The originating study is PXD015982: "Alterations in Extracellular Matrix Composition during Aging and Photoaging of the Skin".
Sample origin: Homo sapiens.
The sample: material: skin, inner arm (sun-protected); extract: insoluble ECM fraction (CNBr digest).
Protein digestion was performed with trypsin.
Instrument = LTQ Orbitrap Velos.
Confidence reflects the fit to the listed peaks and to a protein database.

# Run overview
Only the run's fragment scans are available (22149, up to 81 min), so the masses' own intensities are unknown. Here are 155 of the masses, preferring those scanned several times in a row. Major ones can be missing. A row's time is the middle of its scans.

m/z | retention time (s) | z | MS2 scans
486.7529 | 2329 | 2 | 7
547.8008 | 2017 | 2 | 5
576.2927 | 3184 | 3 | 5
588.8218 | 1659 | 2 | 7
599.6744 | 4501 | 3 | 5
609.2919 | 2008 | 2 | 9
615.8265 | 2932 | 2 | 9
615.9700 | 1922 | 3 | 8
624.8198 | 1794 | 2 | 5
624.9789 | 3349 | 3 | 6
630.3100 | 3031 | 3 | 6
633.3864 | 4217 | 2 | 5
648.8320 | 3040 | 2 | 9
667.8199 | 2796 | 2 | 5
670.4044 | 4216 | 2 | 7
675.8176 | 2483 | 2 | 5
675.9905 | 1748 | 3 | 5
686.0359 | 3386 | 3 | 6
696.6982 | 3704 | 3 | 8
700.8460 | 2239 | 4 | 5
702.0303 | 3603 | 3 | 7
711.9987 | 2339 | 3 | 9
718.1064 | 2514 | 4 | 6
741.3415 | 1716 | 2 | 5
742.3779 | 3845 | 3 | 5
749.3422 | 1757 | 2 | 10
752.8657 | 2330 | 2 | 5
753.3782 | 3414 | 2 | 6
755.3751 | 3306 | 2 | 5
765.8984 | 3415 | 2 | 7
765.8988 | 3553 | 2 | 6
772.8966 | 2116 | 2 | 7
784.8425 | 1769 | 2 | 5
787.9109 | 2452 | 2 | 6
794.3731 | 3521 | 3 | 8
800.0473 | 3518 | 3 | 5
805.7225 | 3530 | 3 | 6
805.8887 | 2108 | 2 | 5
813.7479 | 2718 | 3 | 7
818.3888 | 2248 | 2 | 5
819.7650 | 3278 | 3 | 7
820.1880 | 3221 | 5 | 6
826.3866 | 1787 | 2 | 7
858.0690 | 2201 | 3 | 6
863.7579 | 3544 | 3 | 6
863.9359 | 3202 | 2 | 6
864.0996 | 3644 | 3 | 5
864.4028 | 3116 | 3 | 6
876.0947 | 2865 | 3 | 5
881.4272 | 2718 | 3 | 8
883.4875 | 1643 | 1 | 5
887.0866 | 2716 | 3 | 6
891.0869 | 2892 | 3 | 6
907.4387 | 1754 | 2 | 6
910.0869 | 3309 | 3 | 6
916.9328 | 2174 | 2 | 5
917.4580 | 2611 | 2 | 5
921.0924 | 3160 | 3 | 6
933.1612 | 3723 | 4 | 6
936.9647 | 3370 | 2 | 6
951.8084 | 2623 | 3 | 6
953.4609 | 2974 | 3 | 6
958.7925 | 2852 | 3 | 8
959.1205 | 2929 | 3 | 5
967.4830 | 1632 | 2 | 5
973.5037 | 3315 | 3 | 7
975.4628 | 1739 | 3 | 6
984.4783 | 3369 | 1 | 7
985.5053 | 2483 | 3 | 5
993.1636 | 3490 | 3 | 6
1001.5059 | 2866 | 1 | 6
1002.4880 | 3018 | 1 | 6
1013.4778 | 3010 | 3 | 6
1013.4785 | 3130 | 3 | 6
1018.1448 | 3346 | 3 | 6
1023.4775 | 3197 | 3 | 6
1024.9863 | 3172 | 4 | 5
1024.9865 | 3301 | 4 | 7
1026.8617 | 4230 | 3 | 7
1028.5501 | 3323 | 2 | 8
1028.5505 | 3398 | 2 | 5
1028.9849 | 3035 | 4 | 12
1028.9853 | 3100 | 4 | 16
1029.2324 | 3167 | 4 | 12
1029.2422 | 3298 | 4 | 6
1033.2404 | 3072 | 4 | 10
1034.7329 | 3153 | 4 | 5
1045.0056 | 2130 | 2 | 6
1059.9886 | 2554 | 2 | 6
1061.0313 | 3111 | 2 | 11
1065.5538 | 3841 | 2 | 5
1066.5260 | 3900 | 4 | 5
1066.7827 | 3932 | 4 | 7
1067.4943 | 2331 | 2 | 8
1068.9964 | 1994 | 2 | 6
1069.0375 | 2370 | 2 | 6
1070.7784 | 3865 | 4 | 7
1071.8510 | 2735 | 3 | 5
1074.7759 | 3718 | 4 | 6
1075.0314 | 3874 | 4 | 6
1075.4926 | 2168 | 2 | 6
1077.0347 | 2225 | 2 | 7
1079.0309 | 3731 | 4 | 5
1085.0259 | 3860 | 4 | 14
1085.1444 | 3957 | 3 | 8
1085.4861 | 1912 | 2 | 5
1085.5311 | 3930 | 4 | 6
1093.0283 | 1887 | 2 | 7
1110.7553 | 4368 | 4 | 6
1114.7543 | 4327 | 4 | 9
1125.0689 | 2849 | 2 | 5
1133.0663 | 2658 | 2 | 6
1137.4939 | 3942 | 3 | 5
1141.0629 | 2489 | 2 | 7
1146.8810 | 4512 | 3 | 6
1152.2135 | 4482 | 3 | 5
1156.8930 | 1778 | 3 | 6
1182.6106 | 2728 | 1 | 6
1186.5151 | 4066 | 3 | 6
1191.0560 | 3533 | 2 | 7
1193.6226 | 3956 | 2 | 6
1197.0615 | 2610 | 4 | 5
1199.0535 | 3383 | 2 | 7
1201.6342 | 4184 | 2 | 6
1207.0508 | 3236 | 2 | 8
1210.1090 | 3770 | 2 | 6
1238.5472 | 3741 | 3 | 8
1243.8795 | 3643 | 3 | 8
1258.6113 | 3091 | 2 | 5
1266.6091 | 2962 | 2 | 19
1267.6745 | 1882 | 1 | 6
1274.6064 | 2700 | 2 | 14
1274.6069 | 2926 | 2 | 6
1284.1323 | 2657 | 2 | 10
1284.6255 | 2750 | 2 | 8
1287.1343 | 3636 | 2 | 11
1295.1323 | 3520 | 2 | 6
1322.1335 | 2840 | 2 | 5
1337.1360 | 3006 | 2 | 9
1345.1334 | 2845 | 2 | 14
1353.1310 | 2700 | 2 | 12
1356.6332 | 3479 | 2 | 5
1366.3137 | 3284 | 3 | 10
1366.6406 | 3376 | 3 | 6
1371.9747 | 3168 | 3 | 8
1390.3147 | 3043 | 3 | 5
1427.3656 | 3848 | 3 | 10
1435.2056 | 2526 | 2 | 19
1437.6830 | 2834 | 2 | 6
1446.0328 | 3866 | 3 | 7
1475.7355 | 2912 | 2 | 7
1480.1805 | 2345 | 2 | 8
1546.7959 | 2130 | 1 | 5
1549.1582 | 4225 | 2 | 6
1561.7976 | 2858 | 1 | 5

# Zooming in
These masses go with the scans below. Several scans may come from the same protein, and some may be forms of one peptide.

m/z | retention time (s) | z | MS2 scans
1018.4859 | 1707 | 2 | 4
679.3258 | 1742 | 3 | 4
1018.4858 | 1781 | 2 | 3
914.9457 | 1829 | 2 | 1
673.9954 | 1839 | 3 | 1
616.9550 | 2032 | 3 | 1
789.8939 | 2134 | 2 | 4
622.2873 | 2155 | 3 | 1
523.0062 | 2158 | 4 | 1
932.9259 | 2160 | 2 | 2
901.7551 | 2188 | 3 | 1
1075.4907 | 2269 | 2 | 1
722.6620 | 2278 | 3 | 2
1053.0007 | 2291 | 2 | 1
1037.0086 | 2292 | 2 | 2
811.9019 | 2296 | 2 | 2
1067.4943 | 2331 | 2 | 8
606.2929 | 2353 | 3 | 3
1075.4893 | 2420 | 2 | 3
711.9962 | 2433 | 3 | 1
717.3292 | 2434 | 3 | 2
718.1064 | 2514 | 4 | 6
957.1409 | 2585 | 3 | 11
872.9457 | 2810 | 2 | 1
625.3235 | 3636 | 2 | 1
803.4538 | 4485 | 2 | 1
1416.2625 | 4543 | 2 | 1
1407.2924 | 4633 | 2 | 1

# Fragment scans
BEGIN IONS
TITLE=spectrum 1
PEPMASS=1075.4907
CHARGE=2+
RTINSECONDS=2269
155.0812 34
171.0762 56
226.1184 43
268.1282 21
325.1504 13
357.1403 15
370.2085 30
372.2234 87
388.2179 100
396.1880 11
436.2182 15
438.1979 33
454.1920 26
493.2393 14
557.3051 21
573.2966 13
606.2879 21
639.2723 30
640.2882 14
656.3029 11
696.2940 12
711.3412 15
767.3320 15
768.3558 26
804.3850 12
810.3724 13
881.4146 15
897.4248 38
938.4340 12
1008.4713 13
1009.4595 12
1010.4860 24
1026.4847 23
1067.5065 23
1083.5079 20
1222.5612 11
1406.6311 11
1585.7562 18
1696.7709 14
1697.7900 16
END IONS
Plausible peptides:
1) GEP(+15.99)GPP(+15.99)GPAGFAGPP(+15.99)GADGQP(+15.99)GAK	less likely, 35%
2) another sequence or form	more likely than not, 65%
Fragment matches: {"y4": 388.2179, "int GPA": 226.1184, "y20(2+)": 897.4248, "int P(+15.99)GPP(+15.99)G": 438.1979, "y4-H2O": 370.2085, "b5": 454.1920, "y11": 1026.4847, "int P(+15.99)GP": 268.1282, "y12": 1083.5079, "int PP(+15.99)GPA": 436.2182, "b4": 357.1403, "y19": 1696.7709, "int PP(+15.99)GPAG": 493.2393, "y6": 573.2966, "y11-H2O": 1008.4713, "int GPP(+15.99)G": 325.1504, "y11-NH3": 1009.4595, "int P(+15.99)GPAG": 396.1880}

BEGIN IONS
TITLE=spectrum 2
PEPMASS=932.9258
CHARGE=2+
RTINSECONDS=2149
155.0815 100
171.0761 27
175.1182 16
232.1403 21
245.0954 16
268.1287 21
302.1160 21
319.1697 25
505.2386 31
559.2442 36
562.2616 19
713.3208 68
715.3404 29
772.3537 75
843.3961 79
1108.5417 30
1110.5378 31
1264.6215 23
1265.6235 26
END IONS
Plausible peptides:
1) GP(+15.99)P(+15.99)GP(+15.99)M(+15.99)GPPGLAGPP(+15.99)GESGR	about even, 45%
2) GPP(+15.99)GP(+15.99)M(+15.99)GPP(+15.99)GLAGPP(+15.99)GESGR	less likely, 5%
3) GPP(+15.99)GPM(+15.99)GP(+15.99)P(+15.99)GLAGPP(+15.99)GESGR	less likely, 5%
4) another sequence or form	about even, 45%
The doubt is over which residue is modified.
Fragment matches, assuming the first: {"int GP": 155.0815, "y9": 843.3961, "y8": 772.3537, "y12": 1110.5378, "y5": 505.2386, "y7": 715.3404, "b2": 171.0761, "y14 M+1": 1265.6235, "y3": 319.1697, "y14": 1264.6215, "int GPP(+15.99)": 268.1287, "int M(+15.99)GP": 302.1160, "y2": 232.1403, "y1": 175.1182}

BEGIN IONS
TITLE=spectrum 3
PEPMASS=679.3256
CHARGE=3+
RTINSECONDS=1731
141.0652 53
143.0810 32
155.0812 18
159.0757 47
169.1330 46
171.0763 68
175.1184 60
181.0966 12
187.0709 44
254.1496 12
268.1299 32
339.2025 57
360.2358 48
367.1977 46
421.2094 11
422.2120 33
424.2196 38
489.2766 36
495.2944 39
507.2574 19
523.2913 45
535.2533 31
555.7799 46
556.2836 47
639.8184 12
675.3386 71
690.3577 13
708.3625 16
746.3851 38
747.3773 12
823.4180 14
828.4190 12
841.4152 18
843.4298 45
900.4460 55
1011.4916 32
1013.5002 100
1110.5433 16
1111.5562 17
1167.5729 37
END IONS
Plausible peptides:
1) GEP(+15.99)GP(+15.99)VGVQGP(+15.99)P(+15.99)GPAGEEGKR	less likely, 35%
2) another sequence or form	more likely than not, 65%
Fragment matches: {"y10": 1013.5002, "y6": 675.3386, "int P(+15.99)G": 171.0763, "y1": 175.1184, "y9": 900.4460, "y3": 360.2358, "a2": 159.0757, "y8": 843.4298, "b2": 187.0709, "y7": 746.3851, "y4": 489.2766, "y8(2+)": 422.2120, "int P(+15.99)GP": 268.1299, "int P(+15.99)G-CO": 143.0810, "y10(2+)": 507.2574, "int GP": 155.0812}

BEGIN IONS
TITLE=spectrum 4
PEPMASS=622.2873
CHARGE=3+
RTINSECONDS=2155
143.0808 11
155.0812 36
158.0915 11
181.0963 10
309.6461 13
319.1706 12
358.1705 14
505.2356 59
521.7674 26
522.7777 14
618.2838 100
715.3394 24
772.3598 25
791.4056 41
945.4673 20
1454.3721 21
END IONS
Plausible peptides:
1) GPP(+15.99)GP(+15.99)M(+15.99)GPP(+15.99)GLAGPP(+15.99)GESGR	less likely, 15%
2) GPP(+15.99)GPM(+15.99)GP(+15.99)P(+15.99)GLAGPP(+15.99)GESGR	less likely, 15%
3) GPP(+15.99)GP(+15.99)MGP(+15.99)P(+15.99)GLAGPP(+15.99)GESGR	less likely, 5%
4) another sequence or form	more likely than not, 65%
The doubt is over which residue is modified.
Fragment matches, assuming the first: {"y6": 618.2838, "y5": 505.2356, "b2": 155.0812, "y8": 772.3598, "y7": 715.3394, "y7(2+)": 358.1705, "y6(2+)": 309.6461, "y3": 319.1706, "y1-NH3": 158.0915}

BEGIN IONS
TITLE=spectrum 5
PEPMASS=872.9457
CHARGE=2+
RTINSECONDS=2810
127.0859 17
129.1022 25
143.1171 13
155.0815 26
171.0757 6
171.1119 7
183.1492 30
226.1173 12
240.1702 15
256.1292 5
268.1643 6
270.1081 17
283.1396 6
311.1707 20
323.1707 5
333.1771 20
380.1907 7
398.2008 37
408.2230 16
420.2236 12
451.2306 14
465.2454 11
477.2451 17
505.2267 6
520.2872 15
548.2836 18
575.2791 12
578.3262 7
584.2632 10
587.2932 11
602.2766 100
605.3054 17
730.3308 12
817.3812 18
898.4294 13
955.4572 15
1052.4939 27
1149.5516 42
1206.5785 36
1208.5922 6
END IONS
Plausible peptides:
1) GLTGPIGPPGPAGAPGDKGE	almost certain, 99%
Fragment matches: {"y6": 602.2766, "y13": 1149.5516, "int PGDK": 398.2008, "y14": 1206.5785, "y12": 1052.4939, "int GP": 155.0815, "y3": 333.1771, "b4-H2O": 311.1707, "int PPGPAG": 477.2451, "int PGD": 270.1081, "int GP-CO": 127.0859, "b5-H2O": 408.2230, "y11": 955.4572, "int PGPAGA": 451.2306, "y10": 898.4294, "a2": 143.1171, "y13(2+)": 575.2791, "int GPA": 226.1173, "y8": 730.3308, "int PPGPA": 420.2236, "y6-H2O": 584.2632, "b2": 171.1119, "b7-H2O": 578.3262, "int PGPAG": 380.1907, "int GPAG": 283.1396, "int GPI": 268.1643, "y5": 505.2267, "int PGPA": 323.1707, "int TGP": 256.1292}

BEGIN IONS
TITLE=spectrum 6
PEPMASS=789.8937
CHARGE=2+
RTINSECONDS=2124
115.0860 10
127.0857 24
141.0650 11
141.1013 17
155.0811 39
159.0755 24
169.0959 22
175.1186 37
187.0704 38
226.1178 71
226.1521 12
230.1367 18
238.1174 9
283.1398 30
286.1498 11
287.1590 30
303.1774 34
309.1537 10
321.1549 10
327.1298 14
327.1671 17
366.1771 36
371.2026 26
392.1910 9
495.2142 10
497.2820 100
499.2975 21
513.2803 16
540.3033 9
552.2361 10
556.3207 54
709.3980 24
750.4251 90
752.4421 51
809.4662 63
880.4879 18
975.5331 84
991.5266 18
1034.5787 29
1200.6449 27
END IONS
Plausible peptides:
1) GETGP(+15.99)AGP(+15.99)AGPVGPVGAR	more likely than not, 70%
2) another sequence or form	less likely, 30%
Fragment matches: {"y11(2+)": 497.2820, "int AGP": 226.1178, "y9": 809.4662, "y6": 556.3207, "y8": 752.4421, "b2": 187.0704, "y1": 175.1186, "y3": 303.1774, "a2": 159.0755, "y5": 499.2975, "y10": 880.4879, "b4-H2O": 327.1298, "y3-NH3": 286.1498}

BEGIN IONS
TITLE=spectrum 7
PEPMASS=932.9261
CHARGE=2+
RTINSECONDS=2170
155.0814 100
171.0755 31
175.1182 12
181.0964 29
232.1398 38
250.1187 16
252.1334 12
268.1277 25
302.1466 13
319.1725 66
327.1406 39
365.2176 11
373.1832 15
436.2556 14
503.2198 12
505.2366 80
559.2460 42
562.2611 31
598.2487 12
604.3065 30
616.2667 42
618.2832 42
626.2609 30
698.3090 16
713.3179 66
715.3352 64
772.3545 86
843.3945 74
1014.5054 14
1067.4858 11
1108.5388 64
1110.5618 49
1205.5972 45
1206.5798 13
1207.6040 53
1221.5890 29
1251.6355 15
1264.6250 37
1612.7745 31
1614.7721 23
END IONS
Plausible peptides:
1) GP(+15.99)P(+15.99)GP(+15.99)M(+15.99)GPPGLAGPP(+15.99)GESGR	more likely than not, 65%
2) another sequence or form	less likely, 35%
Fragment matches: {"int GP": 155.0814, "y8": 772.3545, "y5": 505.2366, "y9": 843.3945, "y3": 319.1725, "y7": 715.3352, "y13": 1207.6040, "y12": 1110.5618, "y6": 618.2832, "y2": 232.1398, "y14": 1264.6250, "b2": 171.0755, "y13(2+)": 604.3065, "int GPP(+15.99)": 268.1277, "y7-NH3": 698.3090, "int PPGLA": 436.2556, "y3-NH3": 302.1466, "int GPP": 252.1334, "y1": 175.1182, "int PPGL": 365.2176}

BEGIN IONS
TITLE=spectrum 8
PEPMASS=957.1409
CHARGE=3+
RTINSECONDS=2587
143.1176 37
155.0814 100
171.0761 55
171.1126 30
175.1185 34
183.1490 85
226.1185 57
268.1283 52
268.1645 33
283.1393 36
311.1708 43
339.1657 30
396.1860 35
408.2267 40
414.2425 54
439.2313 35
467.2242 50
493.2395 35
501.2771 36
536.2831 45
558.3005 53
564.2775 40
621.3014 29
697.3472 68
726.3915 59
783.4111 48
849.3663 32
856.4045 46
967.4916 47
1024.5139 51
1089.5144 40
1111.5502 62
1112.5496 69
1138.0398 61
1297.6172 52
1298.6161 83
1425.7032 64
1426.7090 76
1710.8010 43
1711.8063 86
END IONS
Plausible peptides:
1) GLTGPIGPP(+15.99)GPAGAP(+15.99)GDKGESGPSGPAGPTGAR	less likely, 35%
2) another sequence or form	more likely than not, 65%
Fragment matches: {"int GP": 155.0814, "y19 M+1": 1711.8063, "b17-H2O": 1426.7090, "y13 M+1": 1112.5496, "y16": 1425.7032, "y13": 1111.5502, "y8": 726.3915, "int GPA": 226.1185, "int P(+15.99)G": 171.0761, "y6": 558.3005, "y15": 1297.6172, "int GPP(+15.99)": 268.1283, "y12": 1024.5139, "int P(+15.99)GPAGA": 467.2242, "y9": 783.4111, "y11": 967.4916, "y19": 1710.8010, "b4-H2O": 311.1708, "b5-H2O": 408.2267, "a2": 143.1176, "y5": 501.2771, "int GPAG": 283.1393, "int P(+15.99)GPAG": 396.1860, "int PP(+15.99)GPAG": 493.2395, "y1": 175.1185, "int GPI": 268.1645, "int P(+15.99)GPA": 339.1657, "b2": 171.1126}

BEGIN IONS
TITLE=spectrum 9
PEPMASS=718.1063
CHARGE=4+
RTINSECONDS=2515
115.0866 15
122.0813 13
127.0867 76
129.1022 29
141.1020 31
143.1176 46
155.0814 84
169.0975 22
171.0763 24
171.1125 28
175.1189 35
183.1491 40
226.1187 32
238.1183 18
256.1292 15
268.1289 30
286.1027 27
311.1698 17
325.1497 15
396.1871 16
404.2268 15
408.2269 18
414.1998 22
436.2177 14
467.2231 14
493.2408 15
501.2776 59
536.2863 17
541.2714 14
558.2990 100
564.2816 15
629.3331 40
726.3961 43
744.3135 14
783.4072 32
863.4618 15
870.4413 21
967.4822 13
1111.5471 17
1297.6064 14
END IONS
Plausible peptides:
1) GLTGPIGPP(+15.99)GPAGAP(+15.99)GDKGESGPSGPAGPTGAR	less likely, 30%
2) another sequence or form	more likely than not, 70%
Fragment matches: {"y6": 558.2990, "int GP": 155.0814, "int GP-CO": 127.0867, "y5": 501.2776, "a2": 143.1176, "y7": 629.3331, "y1": 175.1189, "int GPA": 226.1187, "y9": 783.4072, "int PA-CO": 141.1020, "int GPP(+15.99)": 268.1289, "b2": 171.1125, "int P(+15.99)GD": 286.1027, "int P(+15.99)G": 171.0763, "int PA": 169.0975, "int P(+15.99)GDK": 414.1998, "y10": 870.4413, "b5-H2O": 408.2269, "int TGP-H2O": 238.1183, "b4-H2O": 311.1698, "y13": 1111.5471, "int P(+15.99)GPAG": 396.1871, "y4": 404.2268, "b10": 863.4618, "int TGP": 256.1292, "int PP(+15.99)GPAG": 493.2408, "int GPP(+15.99)G": 325.1497, "y15": 1297.6064, "int PP(+15.99)GPA": 436.2177, "y6-NH3": 541.2714, "int P(+15.99)GPAGA": 467.2231}

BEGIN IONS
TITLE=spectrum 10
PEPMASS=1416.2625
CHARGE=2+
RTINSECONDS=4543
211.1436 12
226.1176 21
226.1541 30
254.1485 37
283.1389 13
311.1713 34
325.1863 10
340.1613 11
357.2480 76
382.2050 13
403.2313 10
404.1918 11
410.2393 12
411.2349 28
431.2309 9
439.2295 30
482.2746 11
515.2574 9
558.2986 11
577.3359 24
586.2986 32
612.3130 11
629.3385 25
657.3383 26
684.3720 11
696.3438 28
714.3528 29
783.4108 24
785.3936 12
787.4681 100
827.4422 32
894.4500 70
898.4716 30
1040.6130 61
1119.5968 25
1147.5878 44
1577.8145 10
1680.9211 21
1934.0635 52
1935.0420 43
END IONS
Plausible peptides:
1) APGVGGAFAGIPGVGPFGGPQPGVPLGYPIK	highly likely, 90%
Fragment matches: {"y7": 787.4681, "y3": 357.2480, "y10": 1040.6130, "y20": 1934.0635, "int PGV": 254.1485, "int PGVG": 311.1713, "b6": 439.2295, "b11": 898.4716, "a6": 411.2349, "b8": 657.3383, "a8": 629.3385, "y5": 577.3359, "b3": 226.1176, "y17": 1680.9211, "b5": 382.2050, "int GPQ": 283.1389, "int IP": 211.1436, "b10": 785.3936, "int GGPQ": 340.1613, "b4": 325.1863, "int PLGY": 431.2309}

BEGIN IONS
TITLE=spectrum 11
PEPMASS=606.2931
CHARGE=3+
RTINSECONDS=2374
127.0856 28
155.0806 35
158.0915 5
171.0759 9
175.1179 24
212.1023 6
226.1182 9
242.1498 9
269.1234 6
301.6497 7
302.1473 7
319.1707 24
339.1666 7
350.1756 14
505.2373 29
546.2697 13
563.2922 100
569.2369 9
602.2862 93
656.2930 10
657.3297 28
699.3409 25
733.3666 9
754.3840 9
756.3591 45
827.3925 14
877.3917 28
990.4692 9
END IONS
Plausible peptides: unassigned

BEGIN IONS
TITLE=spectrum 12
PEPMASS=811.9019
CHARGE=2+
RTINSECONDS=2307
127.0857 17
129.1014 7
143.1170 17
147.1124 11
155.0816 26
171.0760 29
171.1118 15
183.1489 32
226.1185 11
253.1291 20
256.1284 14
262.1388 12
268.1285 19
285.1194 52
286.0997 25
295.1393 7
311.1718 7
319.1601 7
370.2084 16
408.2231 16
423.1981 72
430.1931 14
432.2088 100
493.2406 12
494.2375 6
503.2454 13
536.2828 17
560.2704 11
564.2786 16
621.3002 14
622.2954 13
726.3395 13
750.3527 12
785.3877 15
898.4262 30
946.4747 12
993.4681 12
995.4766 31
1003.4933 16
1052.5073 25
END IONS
Plausible peptides:
1) GLTGP(+15.99)IGP(+15.99)P(+15.99)GPAGAP(+15.99)GDK	more likely than not, 65%
2) another sequence or form	less likely, 35%
Fragment matches: {"y4": 432.2088, "y10": 898.4262, "int P(+15.99)GP": 268.1285, "a2": 143.1170, "y9": 785.3877, "b2": 171.1118, "y5": 503.2454, "y11-H2O": 993.4681, "y2": 262.1388, "y1": 147.1124, "int GPA": 226.1185, "y6": 560.2704, "y3": 319.1601, "y1-H2O": 129.1014, "b4-H2O": 311.1718}

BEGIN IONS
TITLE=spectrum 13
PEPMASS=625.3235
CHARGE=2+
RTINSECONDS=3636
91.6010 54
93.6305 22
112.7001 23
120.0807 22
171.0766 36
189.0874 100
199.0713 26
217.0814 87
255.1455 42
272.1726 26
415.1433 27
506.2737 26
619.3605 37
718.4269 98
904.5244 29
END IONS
Plausible peptides:
1) SEESVVLSFPR	almost certain, 99%
Fragment matches: {"a2": 189.0874, "y6": 718.4269, "b2": 217.0814, "y2-NH3": 255.1455, "y5": 619.3605, "y8": 904.5244, "b4-H2O": 415.1433, "b2-H2O": 199.0713, "y4": 506.2737, "y2": 272.1726, "imm(F)": 120.0807}

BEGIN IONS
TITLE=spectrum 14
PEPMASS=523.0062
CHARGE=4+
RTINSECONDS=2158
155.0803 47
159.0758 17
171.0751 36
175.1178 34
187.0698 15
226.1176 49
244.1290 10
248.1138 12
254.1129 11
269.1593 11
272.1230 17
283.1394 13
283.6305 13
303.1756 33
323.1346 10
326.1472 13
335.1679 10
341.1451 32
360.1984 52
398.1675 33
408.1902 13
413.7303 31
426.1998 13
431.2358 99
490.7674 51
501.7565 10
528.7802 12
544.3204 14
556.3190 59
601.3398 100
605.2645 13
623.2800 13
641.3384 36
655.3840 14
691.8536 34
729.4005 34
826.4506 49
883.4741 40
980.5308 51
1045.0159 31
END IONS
Plausible peptides:
1) GSP(+15.99)GADGPAGAPGTPGPQGIAGQR	less likely, 15%
2) GSPGADGPAGAP(+15.99)GTPGPQGIAGQR	less likely, 15%
3) another sequence or form	more likely than not, 70%
The doubt is over which residue is modified.
Fragment matches, assuming the first: {"y6": 601.3398, "y4": 431.2358, "y3": 360.1984, "y10(2+)": 490.7674, "y10": 980.5308, "y8": 826.4506, "int PQ": 226.1176, "int GP": 155.0803, "y9": 883.4741, "int P(+15.99)G": 171.0751, "y7": 729.4005, "y1": 175.1178, "y2": 303.1756, "int ADGP": 341.1451, "y8(2+)": 413.7303, "int GT": 159.0758, "int AD": 187.0698, "y5": 544.3204, "int GPQ": 283.1394}

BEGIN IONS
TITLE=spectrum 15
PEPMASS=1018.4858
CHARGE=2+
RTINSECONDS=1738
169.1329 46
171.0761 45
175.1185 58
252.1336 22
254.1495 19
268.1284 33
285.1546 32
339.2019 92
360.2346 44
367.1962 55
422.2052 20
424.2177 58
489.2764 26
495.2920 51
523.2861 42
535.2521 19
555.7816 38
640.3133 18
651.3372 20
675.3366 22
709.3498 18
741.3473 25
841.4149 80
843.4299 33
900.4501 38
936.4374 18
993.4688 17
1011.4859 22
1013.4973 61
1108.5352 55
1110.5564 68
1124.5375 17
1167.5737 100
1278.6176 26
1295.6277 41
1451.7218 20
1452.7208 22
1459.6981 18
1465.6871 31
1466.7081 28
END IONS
Plausible peptides: no confident match

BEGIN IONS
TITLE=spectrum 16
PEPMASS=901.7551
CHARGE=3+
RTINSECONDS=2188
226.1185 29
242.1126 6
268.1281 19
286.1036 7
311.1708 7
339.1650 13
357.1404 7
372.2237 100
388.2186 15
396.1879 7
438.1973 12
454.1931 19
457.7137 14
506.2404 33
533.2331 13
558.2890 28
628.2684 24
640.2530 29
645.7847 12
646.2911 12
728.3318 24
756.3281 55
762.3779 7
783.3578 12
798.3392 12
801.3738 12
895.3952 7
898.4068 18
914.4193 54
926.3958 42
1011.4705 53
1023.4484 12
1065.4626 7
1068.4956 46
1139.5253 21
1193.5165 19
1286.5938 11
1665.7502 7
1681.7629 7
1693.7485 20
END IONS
Plausible peptides:
1) GAP(+15.99)GDRGEP(+15.99)GPP(+15.99)GPAGFAGPP(+15.99)GADGQPGAK	less likely, 30%
2) GAP(+15.99)GDRGEP(+15.99)GPP(+15.99)GPAGFAGPPGADGQP(+15.99)GAK	less likely, 10%
3) another sequence or form	about even, 60%
The doubt is over which residue is modified.
Fragment matches, assuming the first: {"y4": 372.2237, "b8": 756.3281, "b10": 926.3958, "int GPA": 226.1185, "a8": 728.3318, "int P(+15.99)GDRGE": 628.2684, "b19": 1693.7485, "int P(+15.99)GP": 268.1281, "int PP(+15.99)GAD": 454.1931, "b13": 1193.5165, "int P(+15.99)GPA": 339.1650, "b17(2+)": 783.3578, "b11": 1023.4484, "int P(+15.99)GPP(+15.99)G": 438.1973, "b14(2+) M+1": 646.2911, "b14(2+)": 645.7847, "int P(+15.99)GPAG": 396.1879, "b24-NH3(2+)": 1065.4626, "int AP(+15.99)GD": 357.1404, "int P(+15.99)GD": 286.1036, "a19": 1665.7502, "b3": 242.1126}

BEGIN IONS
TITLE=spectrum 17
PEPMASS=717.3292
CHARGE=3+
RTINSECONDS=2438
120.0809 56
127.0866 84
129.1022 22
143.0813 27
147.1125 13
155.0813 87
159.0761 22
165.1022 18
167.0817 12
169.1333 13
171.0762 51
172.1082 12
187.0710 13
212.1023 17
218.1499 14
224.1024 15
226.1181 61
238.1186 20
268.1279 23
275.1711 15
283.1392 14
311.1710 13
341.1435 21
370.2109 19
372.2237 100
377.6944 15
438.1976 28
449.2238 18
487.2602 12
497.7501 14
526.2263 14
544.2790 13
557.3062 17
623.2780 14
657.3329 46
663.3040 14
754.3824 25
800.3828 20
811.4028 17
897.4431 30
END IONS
Plausible peptides: no reliable match

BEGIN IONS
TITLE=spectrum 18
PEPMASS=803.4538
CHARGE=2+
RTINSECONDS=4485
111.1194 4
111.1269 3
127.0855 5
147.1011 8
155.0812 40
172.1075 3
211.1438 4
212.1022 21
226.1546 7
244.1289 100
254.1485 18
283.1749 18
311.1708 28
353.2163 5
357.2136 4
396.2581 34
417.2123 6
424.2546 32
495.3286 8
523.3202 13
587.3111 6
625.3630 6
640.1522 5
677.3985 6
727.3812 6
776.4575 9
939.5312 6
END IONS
Plausible peptides:
1) VPGVGLPGVYPGGVLPGA	highly likely, 90%
Fragment matches: {"y3": 244.1289, "int PG": 155.0812, "int PGVGL": 424.2546, "int PGVG": 311.1708, "int PGG": 212.1022, "b3": 254.1485, "b6": 523.3202, "b9": 776.4575, "a6": 495.3286, "a3": 226.1546, "int PGVY": 417.2123, "b10": 939.5312, "b8": 677.3985, "b4": 353.2163, "int PG-CO": 127.0855, "y4": 357.2136, "int LP": 211.1438}

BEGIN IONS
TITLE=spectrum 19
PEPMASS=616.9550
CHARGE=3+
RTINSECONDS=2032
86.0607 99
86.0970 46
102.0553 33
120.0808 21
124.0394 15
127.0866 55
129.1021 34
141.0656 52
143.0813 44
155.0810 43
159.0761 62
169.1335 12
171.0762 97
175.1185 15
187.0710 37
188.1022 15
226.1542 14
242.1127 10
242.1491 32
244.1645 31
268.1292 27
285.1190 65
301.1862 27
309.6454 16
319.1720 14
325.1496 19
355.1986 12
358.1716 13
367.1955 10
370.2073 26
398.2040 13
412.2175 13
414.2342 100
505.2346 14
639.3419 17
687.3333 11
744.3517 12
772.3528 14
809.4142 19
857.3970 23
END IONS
Plausible peptides:
1) GPP(+15.99)GPM(+15.99)GPP(+15.99)GLAGPP(+15.99)GESGR	less likely, 15%
2) GPP(+15.99)GP(+15.99)MGPP(+15.99)GLAGPP(+15.99)GESGR	less likely, 10%
3) GPP(+15.99)GPMGP(+15.99)P(+15.99)GLAGPP(+15.99)GESGR	less likely, 10%
4) another sequence or form	more likely than not, 65%
The doubt is over which residue is modified.
Fragment matches, assuming the first: {"a2": 127.0866, "imm(L/I)": 86.0970, "b2": 155.0810, "imm(E)": 102.0553, "int GLA": 242.1491, "b3": 268.1292, "b4": 325.1496, "y6(2+)": 309.6454, "y1": 175.1185, "y5": 505.2346, "y8": 772.3528, "y3": 319.1720, "y7(2+)": 358.1716, "int P(+15.99)GLAG": 412.2175, "int P(+15.99)GLA": 355.1986}

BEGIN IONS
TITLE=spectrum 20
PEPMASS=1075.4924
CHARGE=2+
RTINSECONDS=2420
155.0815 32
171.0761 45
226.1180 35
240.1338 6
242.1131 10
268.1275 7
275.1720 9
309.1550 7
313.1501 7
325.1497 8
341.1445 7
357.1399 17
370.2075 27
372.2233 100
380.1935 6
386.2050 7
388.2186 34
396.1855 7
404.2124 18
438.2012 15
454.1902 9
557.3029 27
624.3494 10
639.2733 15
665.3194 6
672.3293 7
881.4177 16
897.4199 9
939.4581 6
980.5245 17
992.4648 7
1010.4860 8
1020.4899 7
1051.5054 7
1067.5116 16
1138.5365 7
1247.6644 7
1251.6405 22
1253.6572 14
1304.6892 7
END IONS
Plausible peptides:
1) GEP(+15.99)GPP(+15.99)GP(+15.99)AGFAGPP(+15.99)GADGQPGAK	less likely, 30%
2) GEP(+15.99)GP(+15.99)P(+15.99)GPAGFAGPP(+15.99)GADGQPGAK	less likely, 5%
3) another sequence or form	more likely than not, 65%
The doubt is over which residue is modified.
Fragment matches, assuming the first: {"y4": 372.2233, "int AGP": 226.1180, "y6": 557.3029, "b4": 357.1399, "y12": 1067.5116, "int GP(+15.99)A": 242.1131, "y20(2+)": 897.4199, "y3": 275.1720, "b5": 454.1902, "int GPP(+15.99)G": 325.1497, "y11": 1010.4860, "int P(+15.99)GP": 268.1275, "y13": 1138.5365, "y11-H2O": 992.4648, "y7": 672.3293}

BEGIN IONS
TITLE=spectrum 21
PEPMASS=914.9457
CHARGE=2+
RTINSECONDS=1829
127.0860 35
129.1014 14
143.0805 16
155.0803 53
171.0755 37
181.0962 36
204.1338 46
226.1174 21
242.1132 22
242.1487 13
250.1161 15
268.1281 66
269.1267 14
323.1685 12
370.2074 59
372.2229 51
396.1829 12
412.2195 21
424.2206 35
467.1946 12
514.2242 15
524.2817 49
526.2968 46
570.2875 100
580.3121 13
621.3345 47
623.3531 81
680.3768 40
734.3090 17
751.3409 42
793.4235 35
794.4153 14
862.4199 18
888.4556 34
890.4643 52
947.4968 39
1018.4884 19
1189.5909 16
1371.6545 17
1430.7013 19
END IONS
Plausible peptides:
1) VGP(+15.99)P(+15.99)GP(+15.99)SGNAGPP(+15.99)GPPGPAGK	less likely, 35%
2) another sequence or form	more likely than not, 65%
Fragment matches: {"y7": 623.3531, "int GPP(+15.99)": 268.1281, "y10": 890.4643, "y4": 372.2229, "y6": 526.2968, "y2": 204.1338, "y8": 680.3768, "y11": 947.4968, "y9": 793.4235, "y5-NH3": 412.2195, "int AGP": 226.1174, "y16-H2O": 1371.6545, "y14": 1189.5909, "a2": 129.1014, "a3": 242.1487, "int PGPA": 323.1685}

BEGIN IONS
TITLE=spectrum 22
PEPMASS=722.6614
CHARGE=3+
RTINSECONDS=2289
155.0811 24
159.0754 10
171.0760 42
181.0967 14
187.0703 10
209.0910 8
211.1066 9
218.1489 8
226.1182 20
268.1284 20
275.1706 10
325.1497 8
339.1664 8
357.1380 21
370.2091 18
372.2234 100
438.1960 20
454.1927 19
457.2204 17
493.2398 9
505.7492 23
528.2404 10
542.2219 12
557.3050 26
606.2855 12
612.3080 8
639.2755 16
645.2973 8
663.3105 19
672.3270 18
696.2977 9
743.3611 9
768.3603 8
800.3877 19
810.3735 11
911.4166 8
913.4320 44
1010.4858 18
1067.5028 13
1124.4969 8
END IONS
Plausible peptides: not identified

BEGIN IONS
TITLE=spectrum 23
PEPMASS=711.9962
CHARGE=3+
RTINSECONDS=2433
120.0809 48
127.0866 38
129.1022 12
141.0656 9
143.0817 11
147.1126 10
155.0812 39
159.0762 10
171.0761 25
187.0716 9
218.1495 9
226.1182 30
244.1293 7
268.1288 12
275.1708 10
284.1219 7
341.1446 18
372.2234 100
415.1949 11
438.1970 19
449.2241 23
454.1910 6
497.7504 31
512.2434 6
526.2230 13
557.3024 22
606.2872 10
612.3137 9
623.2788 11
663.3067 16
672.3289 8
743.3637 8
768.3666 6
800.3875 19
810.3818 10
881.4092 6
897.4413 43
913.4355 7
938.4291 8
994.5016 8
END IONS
Plausible peptides: no reliable match

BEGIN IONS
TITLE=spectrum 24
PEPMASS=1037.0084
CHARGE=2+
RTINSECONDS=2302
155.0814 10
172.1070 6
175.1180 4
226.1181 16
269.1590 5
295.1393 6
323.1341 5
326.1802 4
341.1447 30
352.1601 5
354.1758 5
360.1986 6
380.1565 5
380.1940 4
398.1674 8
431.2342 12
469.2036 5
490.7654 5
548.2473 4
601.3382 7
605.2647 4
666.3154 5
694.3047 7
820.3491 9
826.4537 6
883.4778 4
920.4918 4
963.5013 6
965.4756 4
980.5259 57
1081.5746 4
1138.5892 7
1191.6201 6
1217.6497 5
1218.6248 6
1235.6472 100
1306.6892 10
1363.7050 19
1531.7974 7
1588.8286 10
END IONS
Plausible peptides:
1) GSPGADGPAGAPGTPGPQGIAGQR	almost certain, 99%
Fragment matches: {"y13": 1235.6472, "y10": 980.5259, "int PGAD": 341.1447, "y15": 1363.7050, "int PQ": 226.1181, "y4": 431.2342, "y18": 1588.8286, "y14": 1306.6892, "int PG": 155.0814, "b11-H2O": 820.3491, "int PGADG": 398.1674, "y17": 1531.7974, "y12": 1138.5892, "y6": 601.3382, "y8": 826.4537, "y13-NH3": 1218.6248, "y10-NH3": 963.5013, "y3": 360.1986, "y13-H2O": 1217.6497, "b5-H2O": 352.1601, "y11": 1081.5746, "y9": 883.4778, "y1": 175.1180, "int PGPQ": 380.1940}

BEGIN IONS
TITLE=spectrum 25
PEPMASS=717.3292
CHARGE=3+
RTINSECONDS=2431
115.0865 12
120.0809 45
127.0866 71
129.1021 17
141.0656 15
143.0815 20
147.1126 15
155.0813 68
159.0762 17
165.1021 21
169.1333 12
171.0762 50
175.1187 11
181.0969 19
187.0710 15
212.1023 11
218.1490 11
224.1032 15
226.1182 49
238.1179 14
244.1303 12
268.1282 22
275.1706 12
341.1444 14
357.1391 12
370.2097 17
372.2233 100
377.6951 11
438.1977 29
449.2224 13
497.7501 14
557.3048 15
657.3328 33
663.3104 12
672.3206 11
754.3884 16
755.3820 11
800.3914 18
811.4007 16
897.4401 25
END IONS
Plausible peptides:
1) GEP(+15.99)GP(+15.99)P(+15.99)GP(+15.99)AGFAGPPGADGQPGAK	less likely, 30%
2) another sequence or form	more likely than not, 70%
Fragment matches: {"y4": 372.2233, "int AGP": 226.1182, "imm(F)": 120.0809, "int PPGAD": 438.1977, "y10": 897.4401, "y9": 800.3914, "y1-H2O": 129.1021, "a2": 159.0762, "y6": 557.3048, "b2": 187.0710, "y1": 147.1126, "int GP(+15.99)P(+15.99)G": 341.1444, "y11(2+)": 497.7501, "y10(2+)": 449.2224, "b4": 357.1391, "y3": 275.1706, "y2": 218.1490}

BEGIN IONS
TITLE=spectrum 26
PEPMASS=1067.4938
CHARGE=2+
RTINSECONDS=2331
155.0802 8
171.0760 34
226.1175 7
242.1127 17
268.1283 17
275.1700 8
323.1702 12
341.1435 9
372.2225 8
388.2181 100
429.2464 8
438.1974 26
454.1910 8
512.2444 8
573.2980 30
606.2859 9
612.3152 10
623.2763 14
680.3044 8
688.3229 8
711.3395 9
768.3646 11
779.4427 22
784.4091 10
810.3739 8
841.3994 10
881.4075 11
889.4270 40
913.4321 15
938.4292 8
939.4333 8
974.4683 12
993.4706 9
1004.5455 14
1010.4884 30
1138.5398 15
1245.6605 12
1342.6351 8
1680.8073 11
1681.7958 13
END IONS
Plausible peptides: no reliable match

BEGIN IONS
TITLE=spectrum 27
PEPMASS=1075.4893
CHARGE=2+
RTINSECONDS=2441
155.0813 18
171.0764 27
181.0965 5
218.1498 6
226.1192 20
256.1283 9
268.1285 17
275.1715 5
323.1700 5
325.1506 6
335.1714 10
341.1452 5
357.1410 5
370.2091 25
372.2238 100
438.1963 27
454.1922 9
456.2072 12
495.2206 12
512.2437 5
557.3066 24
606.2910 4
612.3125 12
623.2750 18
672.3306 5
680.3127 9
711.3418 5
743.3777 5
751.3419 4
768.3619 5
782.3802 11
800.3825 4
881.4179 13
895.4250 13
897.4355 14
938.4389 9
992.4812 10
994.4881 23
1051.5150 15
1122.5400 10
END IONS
Plausible peptides:
1) GEP(+15.99)GP(+15.99)P(+15.99)GP(+15.99)AGFAGPPGADGQPGAK	about even, 45%
2) another sequence or form	about even, 55%
Fragment matches: {"y4": 372.2238, "int PPGAD": 438.1963, "int P(+15.99)G": 171.0764, "y6": 557.3066, "y11": 994.4881, "int QP": 226.1192, "int GP": 155.0813, "y12": 1051.5150, "y10": 897.4355, "int PPGADG": 495.2206, "y9-H2O": 782.3802, "y13": 1122.5400, "int P(+15.99)GP(+15.99)P(+15.99)G": 454.1922, "y2": 218.1498, "int GP(+15.99)P(+15.99)G": 341.1452, "int AGPP": 323.1700, "y8": 743.3777, "y3": 275.1715, "y7": 672.3306, "b4": 357.1410, "y9": 800.3825}

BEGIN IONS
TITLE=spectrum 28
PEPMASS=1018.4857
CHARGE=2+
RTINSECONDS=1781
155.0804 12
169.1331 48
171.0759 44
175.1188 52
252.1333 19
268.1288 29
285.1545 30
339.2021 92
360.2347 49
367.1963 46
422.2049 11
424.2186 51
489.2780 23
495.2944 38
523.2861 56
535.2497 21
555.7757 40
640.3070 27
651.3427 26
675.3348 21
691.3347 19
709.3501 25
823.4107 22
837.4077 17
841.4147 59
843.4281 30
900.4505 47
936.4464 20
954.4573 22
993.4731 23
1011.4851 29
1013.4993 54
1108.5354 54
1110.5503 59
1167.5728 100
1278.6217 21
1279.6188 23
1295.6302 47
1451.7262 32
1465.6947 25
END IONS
Plausible peptides: unassigned

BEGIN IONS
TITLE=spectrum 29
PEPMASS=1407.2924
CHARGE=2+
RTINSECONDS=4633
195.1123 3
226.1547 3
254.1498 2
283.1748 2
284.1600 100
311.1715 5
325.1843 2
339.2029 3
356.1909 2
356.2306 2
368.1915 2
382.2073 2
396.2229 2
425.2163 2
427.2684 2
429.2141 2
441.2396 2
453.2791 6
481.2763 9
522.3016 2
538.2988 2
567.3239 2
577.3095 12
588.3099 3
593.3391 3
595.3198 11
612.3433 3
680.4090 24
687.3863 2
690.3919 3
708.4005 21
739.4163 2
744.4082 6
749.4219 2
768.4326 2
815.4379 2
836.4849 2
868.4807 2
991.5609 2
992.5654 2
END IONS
Plausible peptides:
1) AAQFGLVGAAGLGGLGVGGLGVPGVGGLGGIPPA	less likely, 35%
2) another sequence or form	more likely than not, 65%
Fragment matches: {"y3": 284.1600, "int PGVGGL": 481.2763, "b8": 744.4082, "int GVPG": 311.1715, "int PP": 195.1123, "b6": 588.3099, "int PGVGG": 368.1915, "b7": 687.3863, "b9": 815.4379, "int GVP": 254.1498, "b10-H2O": 868.4807, "y12": 991.5609}

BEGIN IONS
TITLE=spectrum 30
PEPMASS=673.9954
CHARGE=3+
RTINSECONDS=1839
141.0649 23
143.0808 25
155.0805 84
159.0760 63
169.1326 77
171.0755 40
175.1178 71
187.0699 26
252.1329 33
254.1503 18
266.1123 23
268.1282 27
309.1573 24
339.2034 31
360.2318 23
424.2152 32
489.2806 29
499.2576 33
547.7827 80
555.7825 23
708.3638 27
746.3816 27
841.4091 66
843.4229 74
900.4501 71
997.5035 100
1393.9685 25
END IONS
Plausible peptides:
1) GEP(+15.99)GP(+15.99)VGVQGP(+15.99)PGPAGEEGKR	less likely, 30%
2) another sequence or form	more likely than not, 70%
Fragment matches: {"y10": 997.5035, "int PG": 155.0805, "y8": 843.4229, "y1": 175.1178, "y9": 900.4501, "a2": 159.0760, "int P(+15.99)G": 171.0755, "y10(2+)": 499.2576, "int PGP": 252.1329, "y4": 489.2806, "int GP(+15.99)P": 268.1282, "y7": 746.3816, "b2": 187.0699, "int P(+15.99)G-CO": 143.0808, "y11(2+)": 555.7825, "y3": 360.2318}

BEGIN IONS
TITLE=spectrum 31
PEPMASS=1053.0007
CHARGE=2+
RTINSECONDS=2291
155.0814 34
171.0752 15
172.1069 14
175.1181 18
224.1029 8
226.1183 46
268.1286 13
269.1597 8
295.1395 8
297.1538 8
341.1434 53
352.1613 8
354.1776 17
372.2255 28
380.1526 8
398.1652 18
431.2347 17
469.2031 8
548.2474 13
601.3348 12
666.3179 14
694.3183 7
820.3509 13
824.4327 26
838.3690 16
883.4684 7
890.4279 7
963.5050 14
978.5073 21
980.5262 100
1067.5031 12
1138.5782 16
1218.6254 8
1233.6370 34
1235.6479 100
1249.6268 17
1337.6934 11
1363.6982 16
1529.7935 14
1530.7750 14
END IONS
Plausible peptides: no reliable match

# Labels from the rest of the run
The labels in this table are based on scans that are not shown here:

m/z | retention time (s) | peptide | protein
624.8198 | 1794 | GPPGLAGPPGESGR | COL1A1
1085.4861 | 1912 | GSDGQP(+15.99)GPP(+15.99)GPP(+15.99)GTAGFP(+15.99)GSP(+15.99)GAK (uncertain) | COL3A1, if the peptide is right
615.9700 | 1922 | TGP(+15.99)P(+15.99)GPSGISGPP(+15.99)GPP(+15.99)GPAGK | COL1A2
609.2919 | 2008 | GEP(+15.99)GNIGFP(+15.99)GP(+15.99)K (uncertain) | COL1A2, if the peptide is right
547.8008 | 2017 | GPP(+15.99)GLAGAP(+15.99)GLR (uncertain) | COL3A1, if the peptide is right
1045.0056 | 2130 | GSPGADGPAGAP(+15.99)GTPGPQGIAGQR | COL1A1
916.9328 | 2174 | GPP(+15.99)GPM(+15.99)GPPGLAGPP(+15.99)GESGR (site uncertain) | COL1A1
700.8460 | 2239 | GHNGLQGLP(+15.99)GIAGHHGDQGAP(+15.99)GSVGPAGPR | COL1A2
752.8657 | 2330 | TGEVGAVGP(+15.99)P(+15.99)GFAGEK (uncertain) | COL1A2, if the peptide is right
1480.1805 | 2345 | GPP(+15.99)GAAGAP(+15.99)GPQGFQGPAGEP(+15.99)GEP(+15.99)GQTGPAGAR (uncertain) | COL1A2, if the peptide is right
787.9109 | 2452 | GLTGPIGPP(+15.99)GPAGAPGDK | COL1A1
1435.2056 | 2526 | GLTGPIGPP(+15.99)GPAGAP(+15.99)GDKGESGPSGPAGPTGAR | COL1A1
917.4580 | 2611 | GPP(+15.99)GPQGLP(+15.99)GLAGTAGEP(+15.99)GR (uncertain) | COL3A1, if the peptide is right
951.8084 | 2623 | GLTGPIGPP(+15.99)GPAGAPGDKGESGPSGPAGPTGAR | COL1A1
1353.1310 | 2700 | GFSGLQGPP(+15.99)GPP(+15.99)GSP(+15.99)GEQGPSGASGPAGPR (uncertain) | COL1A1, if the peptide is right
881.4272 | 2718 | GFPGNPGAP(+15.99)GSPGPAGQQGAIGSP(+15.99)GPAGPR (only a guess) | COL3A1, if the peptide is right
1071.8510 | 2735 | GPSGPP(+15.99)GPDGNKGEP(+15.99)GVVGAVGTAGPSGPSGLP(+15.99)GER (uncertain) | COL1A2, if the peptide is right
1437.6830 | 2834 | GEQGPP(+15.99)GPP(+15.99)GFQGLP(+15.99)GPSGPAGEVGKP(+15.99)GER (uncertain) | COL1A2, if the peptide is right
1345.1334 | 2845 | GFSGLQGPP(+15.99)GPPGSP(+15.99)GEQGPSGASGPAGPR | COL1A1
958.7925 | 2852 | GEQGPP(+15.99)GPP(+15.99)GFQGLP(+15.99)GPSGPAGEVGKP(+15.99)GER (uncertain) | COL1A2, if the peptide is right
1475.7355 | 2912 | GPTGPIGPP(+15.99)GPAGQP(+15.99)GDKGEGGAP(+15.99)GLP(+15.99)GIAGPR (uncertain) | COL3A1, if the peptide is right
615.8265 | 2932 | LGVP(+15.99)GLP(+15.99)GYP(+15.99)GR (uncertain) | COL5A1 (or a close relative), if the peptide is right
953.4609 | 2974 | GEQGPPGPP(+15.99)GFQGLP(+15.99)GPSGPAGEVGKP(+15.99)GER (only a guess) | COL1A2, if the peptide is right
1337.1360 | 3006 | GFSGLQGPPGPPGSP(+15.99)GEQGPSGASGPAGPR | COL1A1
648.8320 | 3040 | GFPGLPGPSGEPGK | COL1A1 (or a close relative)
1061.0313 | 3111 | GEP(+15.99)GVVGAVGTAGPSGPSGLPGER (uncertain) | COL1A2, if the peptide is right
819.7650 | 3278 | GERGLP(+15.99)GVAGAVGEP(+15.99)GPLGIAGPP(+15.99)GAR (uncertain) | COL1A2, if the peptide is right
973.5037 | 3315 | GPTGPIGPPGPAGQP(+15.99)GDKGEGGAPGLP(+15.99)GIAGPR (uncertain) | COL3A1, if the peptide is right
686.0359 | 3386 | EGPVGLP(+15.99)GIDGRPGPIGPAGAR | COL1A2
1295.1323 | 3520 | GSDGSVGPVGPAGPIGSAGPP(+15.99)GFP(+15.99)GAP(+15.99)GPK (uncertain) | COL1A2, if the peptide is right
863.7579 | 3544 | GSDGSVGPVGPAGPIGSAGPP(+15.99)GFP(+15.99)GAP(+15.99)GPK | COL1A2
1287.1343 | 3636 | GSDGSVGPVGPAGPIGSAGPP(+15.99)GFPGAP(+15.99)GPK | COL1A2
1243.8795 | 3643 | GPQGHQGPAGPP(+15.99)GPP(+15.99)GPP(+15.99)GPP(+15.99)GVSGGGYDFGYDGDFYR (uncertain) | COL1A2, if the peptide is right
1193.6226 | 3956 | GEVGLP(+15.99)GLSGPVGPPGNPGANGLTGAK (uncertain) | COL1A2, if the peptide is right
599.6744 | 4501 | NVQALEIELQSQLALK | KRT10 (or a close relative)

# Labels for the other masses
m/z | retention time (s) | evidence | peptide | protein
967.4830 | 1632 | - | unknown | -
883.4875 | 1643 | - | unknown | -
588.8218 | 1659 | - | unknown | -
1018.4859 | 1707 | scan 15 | unknown | -
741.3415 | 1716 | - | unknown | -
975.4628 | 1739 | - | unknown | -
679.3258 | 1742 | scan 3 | GEP(+15.99)GP(+15.99)VGVQGP(+15.99)P(+15.99)GPAGEEGKR (only a guess) | COL1A1, if the peptide is right
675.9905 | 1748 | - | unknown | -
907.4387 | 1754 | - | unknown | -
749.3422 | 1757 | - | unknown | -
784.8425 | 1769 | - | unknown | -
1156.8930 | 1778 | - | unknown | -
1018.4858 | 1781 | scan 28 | unknown | -
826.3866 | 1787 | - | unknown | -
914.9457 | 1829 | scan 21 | VGP(+15.99)P(+15.99)GP(+15.99)SGNAGPP(+15.99)GPPGPAGK (only a guess) | COL1A1, if the peptide is right
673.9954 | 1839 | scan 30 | GEP(+15.99)GP(+15.99)VGVQGP(+15.99)PGPAGEEGKR (only a guess) | COL1A1, if the peptide is right
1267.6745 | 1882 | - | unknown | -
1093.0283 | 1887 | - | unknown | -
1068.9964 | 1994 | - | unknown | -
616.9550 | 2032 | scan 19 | GPP(+15.99)GPM(+15.99)GPP(+15.99)GLAGPP(+15.99)GESGR (only a guess) | COL1A1, if the peptide is right
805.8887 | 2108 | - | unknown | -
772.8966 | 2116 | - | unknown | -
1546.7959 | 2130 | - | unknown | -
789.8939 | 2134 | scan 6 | GETGP(+15.99)AGP(+15.99)AGPVGPVGAR (uncertain) | COL1A1, if the peptide is right
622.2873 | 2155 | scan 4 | GPP(+15.99)GP(+15.99)M(+15.99)GPP(+15.99)GLAGPP(+15.99)GESGR (only a guess) | COL1A1, if the peptide is right
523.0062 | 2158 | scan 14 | GSP(+15.99)GADGPAGAPGTPGPQGIAGQR (only a guess) | COL1A1, if the peptide is right
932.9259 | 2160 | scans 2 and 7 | GP(+15.99)P(+15.99)GP(+15.99)M(+15.99)GPPGLAGPP(+15.99)GESGR (uncertain) | COL1A1, if the peptide is right
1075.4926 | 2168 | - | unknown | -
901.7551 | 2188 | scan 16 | GAP(+15.99)GDRGEP(+15.99)GPP(+15.99)GPAGFAGPP(+15.99)GADGQPGAK (only a guess) | COL1A1, if the peptide is right
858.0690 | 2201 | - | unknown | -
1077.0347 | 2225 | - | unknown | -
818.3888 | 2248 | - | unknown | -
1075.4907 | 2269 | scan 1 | GEP(+15.99)GPP(+15.99)GPAGFAGPP(+15.99)GADGQP(+15.99)GAK (only a guess) | COL1A1, if the peptide is right
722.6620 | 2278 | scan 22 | unknown | -
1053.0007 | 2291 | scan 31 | unknown | -
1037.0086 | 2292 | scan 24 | GSPGADGPAGAPGTPGPQGIAGQR | COL1A1
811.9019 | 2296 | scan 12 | GLTGP(+15.99)IGP(+15.99)P(+15.99)GPAGAP(+15.99)GDK (uncertain) | COL1A1, if the peptide is right
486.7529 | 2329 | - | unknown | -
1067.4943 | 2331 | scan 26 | unknown | -
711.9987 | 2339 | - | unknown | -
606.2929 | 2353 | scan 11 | unknown | -
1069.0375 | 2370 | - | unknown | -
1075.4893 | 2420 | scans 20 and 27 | GEP(+15.99)GP(+15.99)P(+15.99)GP(+15.99)AGFAGPPGADGQPGAK (only a guess) | COL1A1, if the peptide is right
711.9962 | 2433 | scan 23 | unknown | -
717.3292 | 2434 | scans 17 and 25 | GEP(+15.99)GP(+15.99)P(+15.99)GP(+15.99)AGFAGPPGADGQPGAK (only a guess) | COL1A1, if the peptide is right
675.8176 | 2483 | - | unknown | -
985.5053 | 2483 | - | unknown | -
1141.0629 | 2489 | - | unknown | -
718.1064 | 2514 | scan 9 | GLTGPIGPP(+15.99)GPAGAP(+15.99)GDKGESGPSGPAGPTGAR (only a guess) | COL1A1, if the peptide is right
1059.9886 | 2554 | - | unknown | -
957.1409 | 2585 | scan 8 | GLTGPIGPP(+15.99)GPAGAP(+15.99)GDKGESGPSGPAGPTGAR (only a guess) | COL1A1, if the peptide is right
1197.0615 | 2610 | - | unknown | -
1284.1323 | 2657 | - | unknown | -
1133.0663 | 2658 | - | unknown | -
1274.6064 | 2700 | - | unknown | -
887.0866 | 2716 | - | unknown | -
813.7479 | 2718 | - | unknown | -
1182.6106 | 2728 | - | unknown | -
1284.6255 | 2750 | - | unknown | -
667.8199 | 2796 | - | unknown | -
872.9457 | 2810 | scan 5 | GLTGPIGPPGPAGAPGDKGE | COL1A1
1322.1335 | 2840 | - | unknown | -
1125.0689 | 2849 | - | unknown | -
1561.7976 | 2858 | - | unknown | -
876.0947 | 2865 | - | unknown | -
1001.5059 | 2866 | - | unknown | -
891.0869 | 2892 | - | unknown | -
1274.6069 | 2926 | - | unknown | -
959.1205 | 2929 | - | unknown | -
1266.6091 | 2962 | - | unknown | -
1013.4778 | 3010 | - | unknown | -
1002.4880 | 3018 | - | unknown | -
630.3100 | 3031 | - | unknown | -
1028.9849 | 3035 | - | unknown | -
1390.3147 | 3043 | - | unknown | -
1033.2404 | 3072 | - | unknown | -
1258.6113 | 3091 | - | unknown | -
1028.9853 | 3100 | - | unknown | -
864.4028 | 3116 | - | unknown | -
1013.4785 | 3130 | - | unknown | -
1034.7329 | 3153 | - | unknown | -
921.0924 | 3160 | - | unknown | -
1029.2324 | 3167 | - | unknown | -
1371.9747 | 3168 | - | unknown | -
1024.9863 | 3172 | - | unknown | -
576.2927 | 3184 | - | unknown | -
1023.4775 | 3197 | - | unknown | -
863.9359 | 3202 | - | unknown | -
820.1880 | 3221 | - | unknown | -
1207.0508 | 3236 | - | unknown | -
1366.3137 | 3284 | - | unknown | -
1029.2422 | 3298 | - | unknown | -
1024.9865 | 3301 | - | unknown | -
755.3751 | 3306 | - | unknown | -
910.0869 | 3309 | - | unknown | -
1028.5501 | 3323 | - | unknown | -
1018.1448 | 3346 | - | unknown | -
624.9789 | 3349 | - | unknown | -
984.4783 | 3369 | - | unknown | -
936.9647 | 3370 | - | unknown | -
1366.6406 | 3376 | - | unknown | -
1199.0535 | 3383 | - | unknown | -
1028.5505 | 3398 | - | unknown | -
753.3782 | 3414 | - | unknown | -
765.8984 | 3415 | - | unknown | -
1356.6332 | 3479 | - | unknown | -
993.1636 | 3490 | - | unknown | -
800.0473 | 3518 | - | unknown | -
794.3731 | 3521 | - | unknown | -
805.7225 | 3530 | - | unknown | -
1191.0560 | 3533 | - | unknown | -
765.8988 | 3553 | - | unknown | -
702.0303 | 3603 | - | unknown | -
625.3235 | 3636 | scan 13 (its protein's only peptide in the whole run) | SEESVVLSFPR | SERPINB12 (rests on one peptide)
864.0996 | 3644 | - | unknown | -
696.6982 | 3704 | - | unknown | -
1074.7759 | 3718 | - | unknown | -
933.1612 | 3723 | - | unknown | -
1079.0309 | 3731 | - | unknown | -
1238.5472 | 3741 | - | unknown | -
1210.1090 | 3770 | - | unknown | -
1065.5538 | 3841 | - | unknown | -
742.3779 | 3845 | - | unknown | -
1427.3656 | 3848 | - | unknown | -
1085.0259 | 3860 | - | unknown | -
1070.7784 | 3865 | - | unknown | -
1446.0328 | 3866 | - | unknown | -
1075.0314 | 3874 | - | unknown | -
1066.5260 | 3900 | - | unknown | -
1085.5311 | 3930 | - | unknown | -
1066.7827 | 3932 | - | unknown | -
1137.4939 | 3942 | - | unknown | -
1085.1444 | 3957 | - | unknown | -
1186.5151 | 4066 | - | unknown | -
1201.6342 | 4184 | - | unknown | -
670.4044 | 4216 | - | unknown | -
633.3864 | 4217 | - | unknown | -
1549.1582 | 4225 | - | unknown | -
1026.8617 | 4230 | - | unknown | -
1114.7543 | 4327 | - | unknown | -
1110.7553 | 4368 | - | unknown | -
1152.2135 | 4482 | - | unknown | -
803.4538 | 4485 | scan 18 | VPGVGLPGVYPGGVLPGA | ELN
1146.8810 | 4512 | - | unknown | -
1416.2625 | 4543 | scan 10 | APGVGGAFAGIPGVGPFGGPQPGVPLGYPIK | ELN
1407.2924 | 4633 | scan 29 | AAQFGLVGAAGLGGLGVGGLGVPGVGGLGGIPPA (only a guess) | ELN, if the peptide is right

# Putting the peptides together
- Scans 5 and 24: 2 peptides of Collagen alpha-1(I) chain (COL1A1, P02452). These scans cover residues 764-783 and 935-958 of its 1464 residues. Scans 1, 2, 3, 4, 6, 7, 8, 9, 12, 14, 16, 19, 20, 21, 25, 27 and 30 may belong here too.
- Scans 10 and 18: 2 peptides of Elastin (ELN, P15502). These scans cover residues 141-158 and 179-209 of its 786 residues. Scan 29 may belong here too.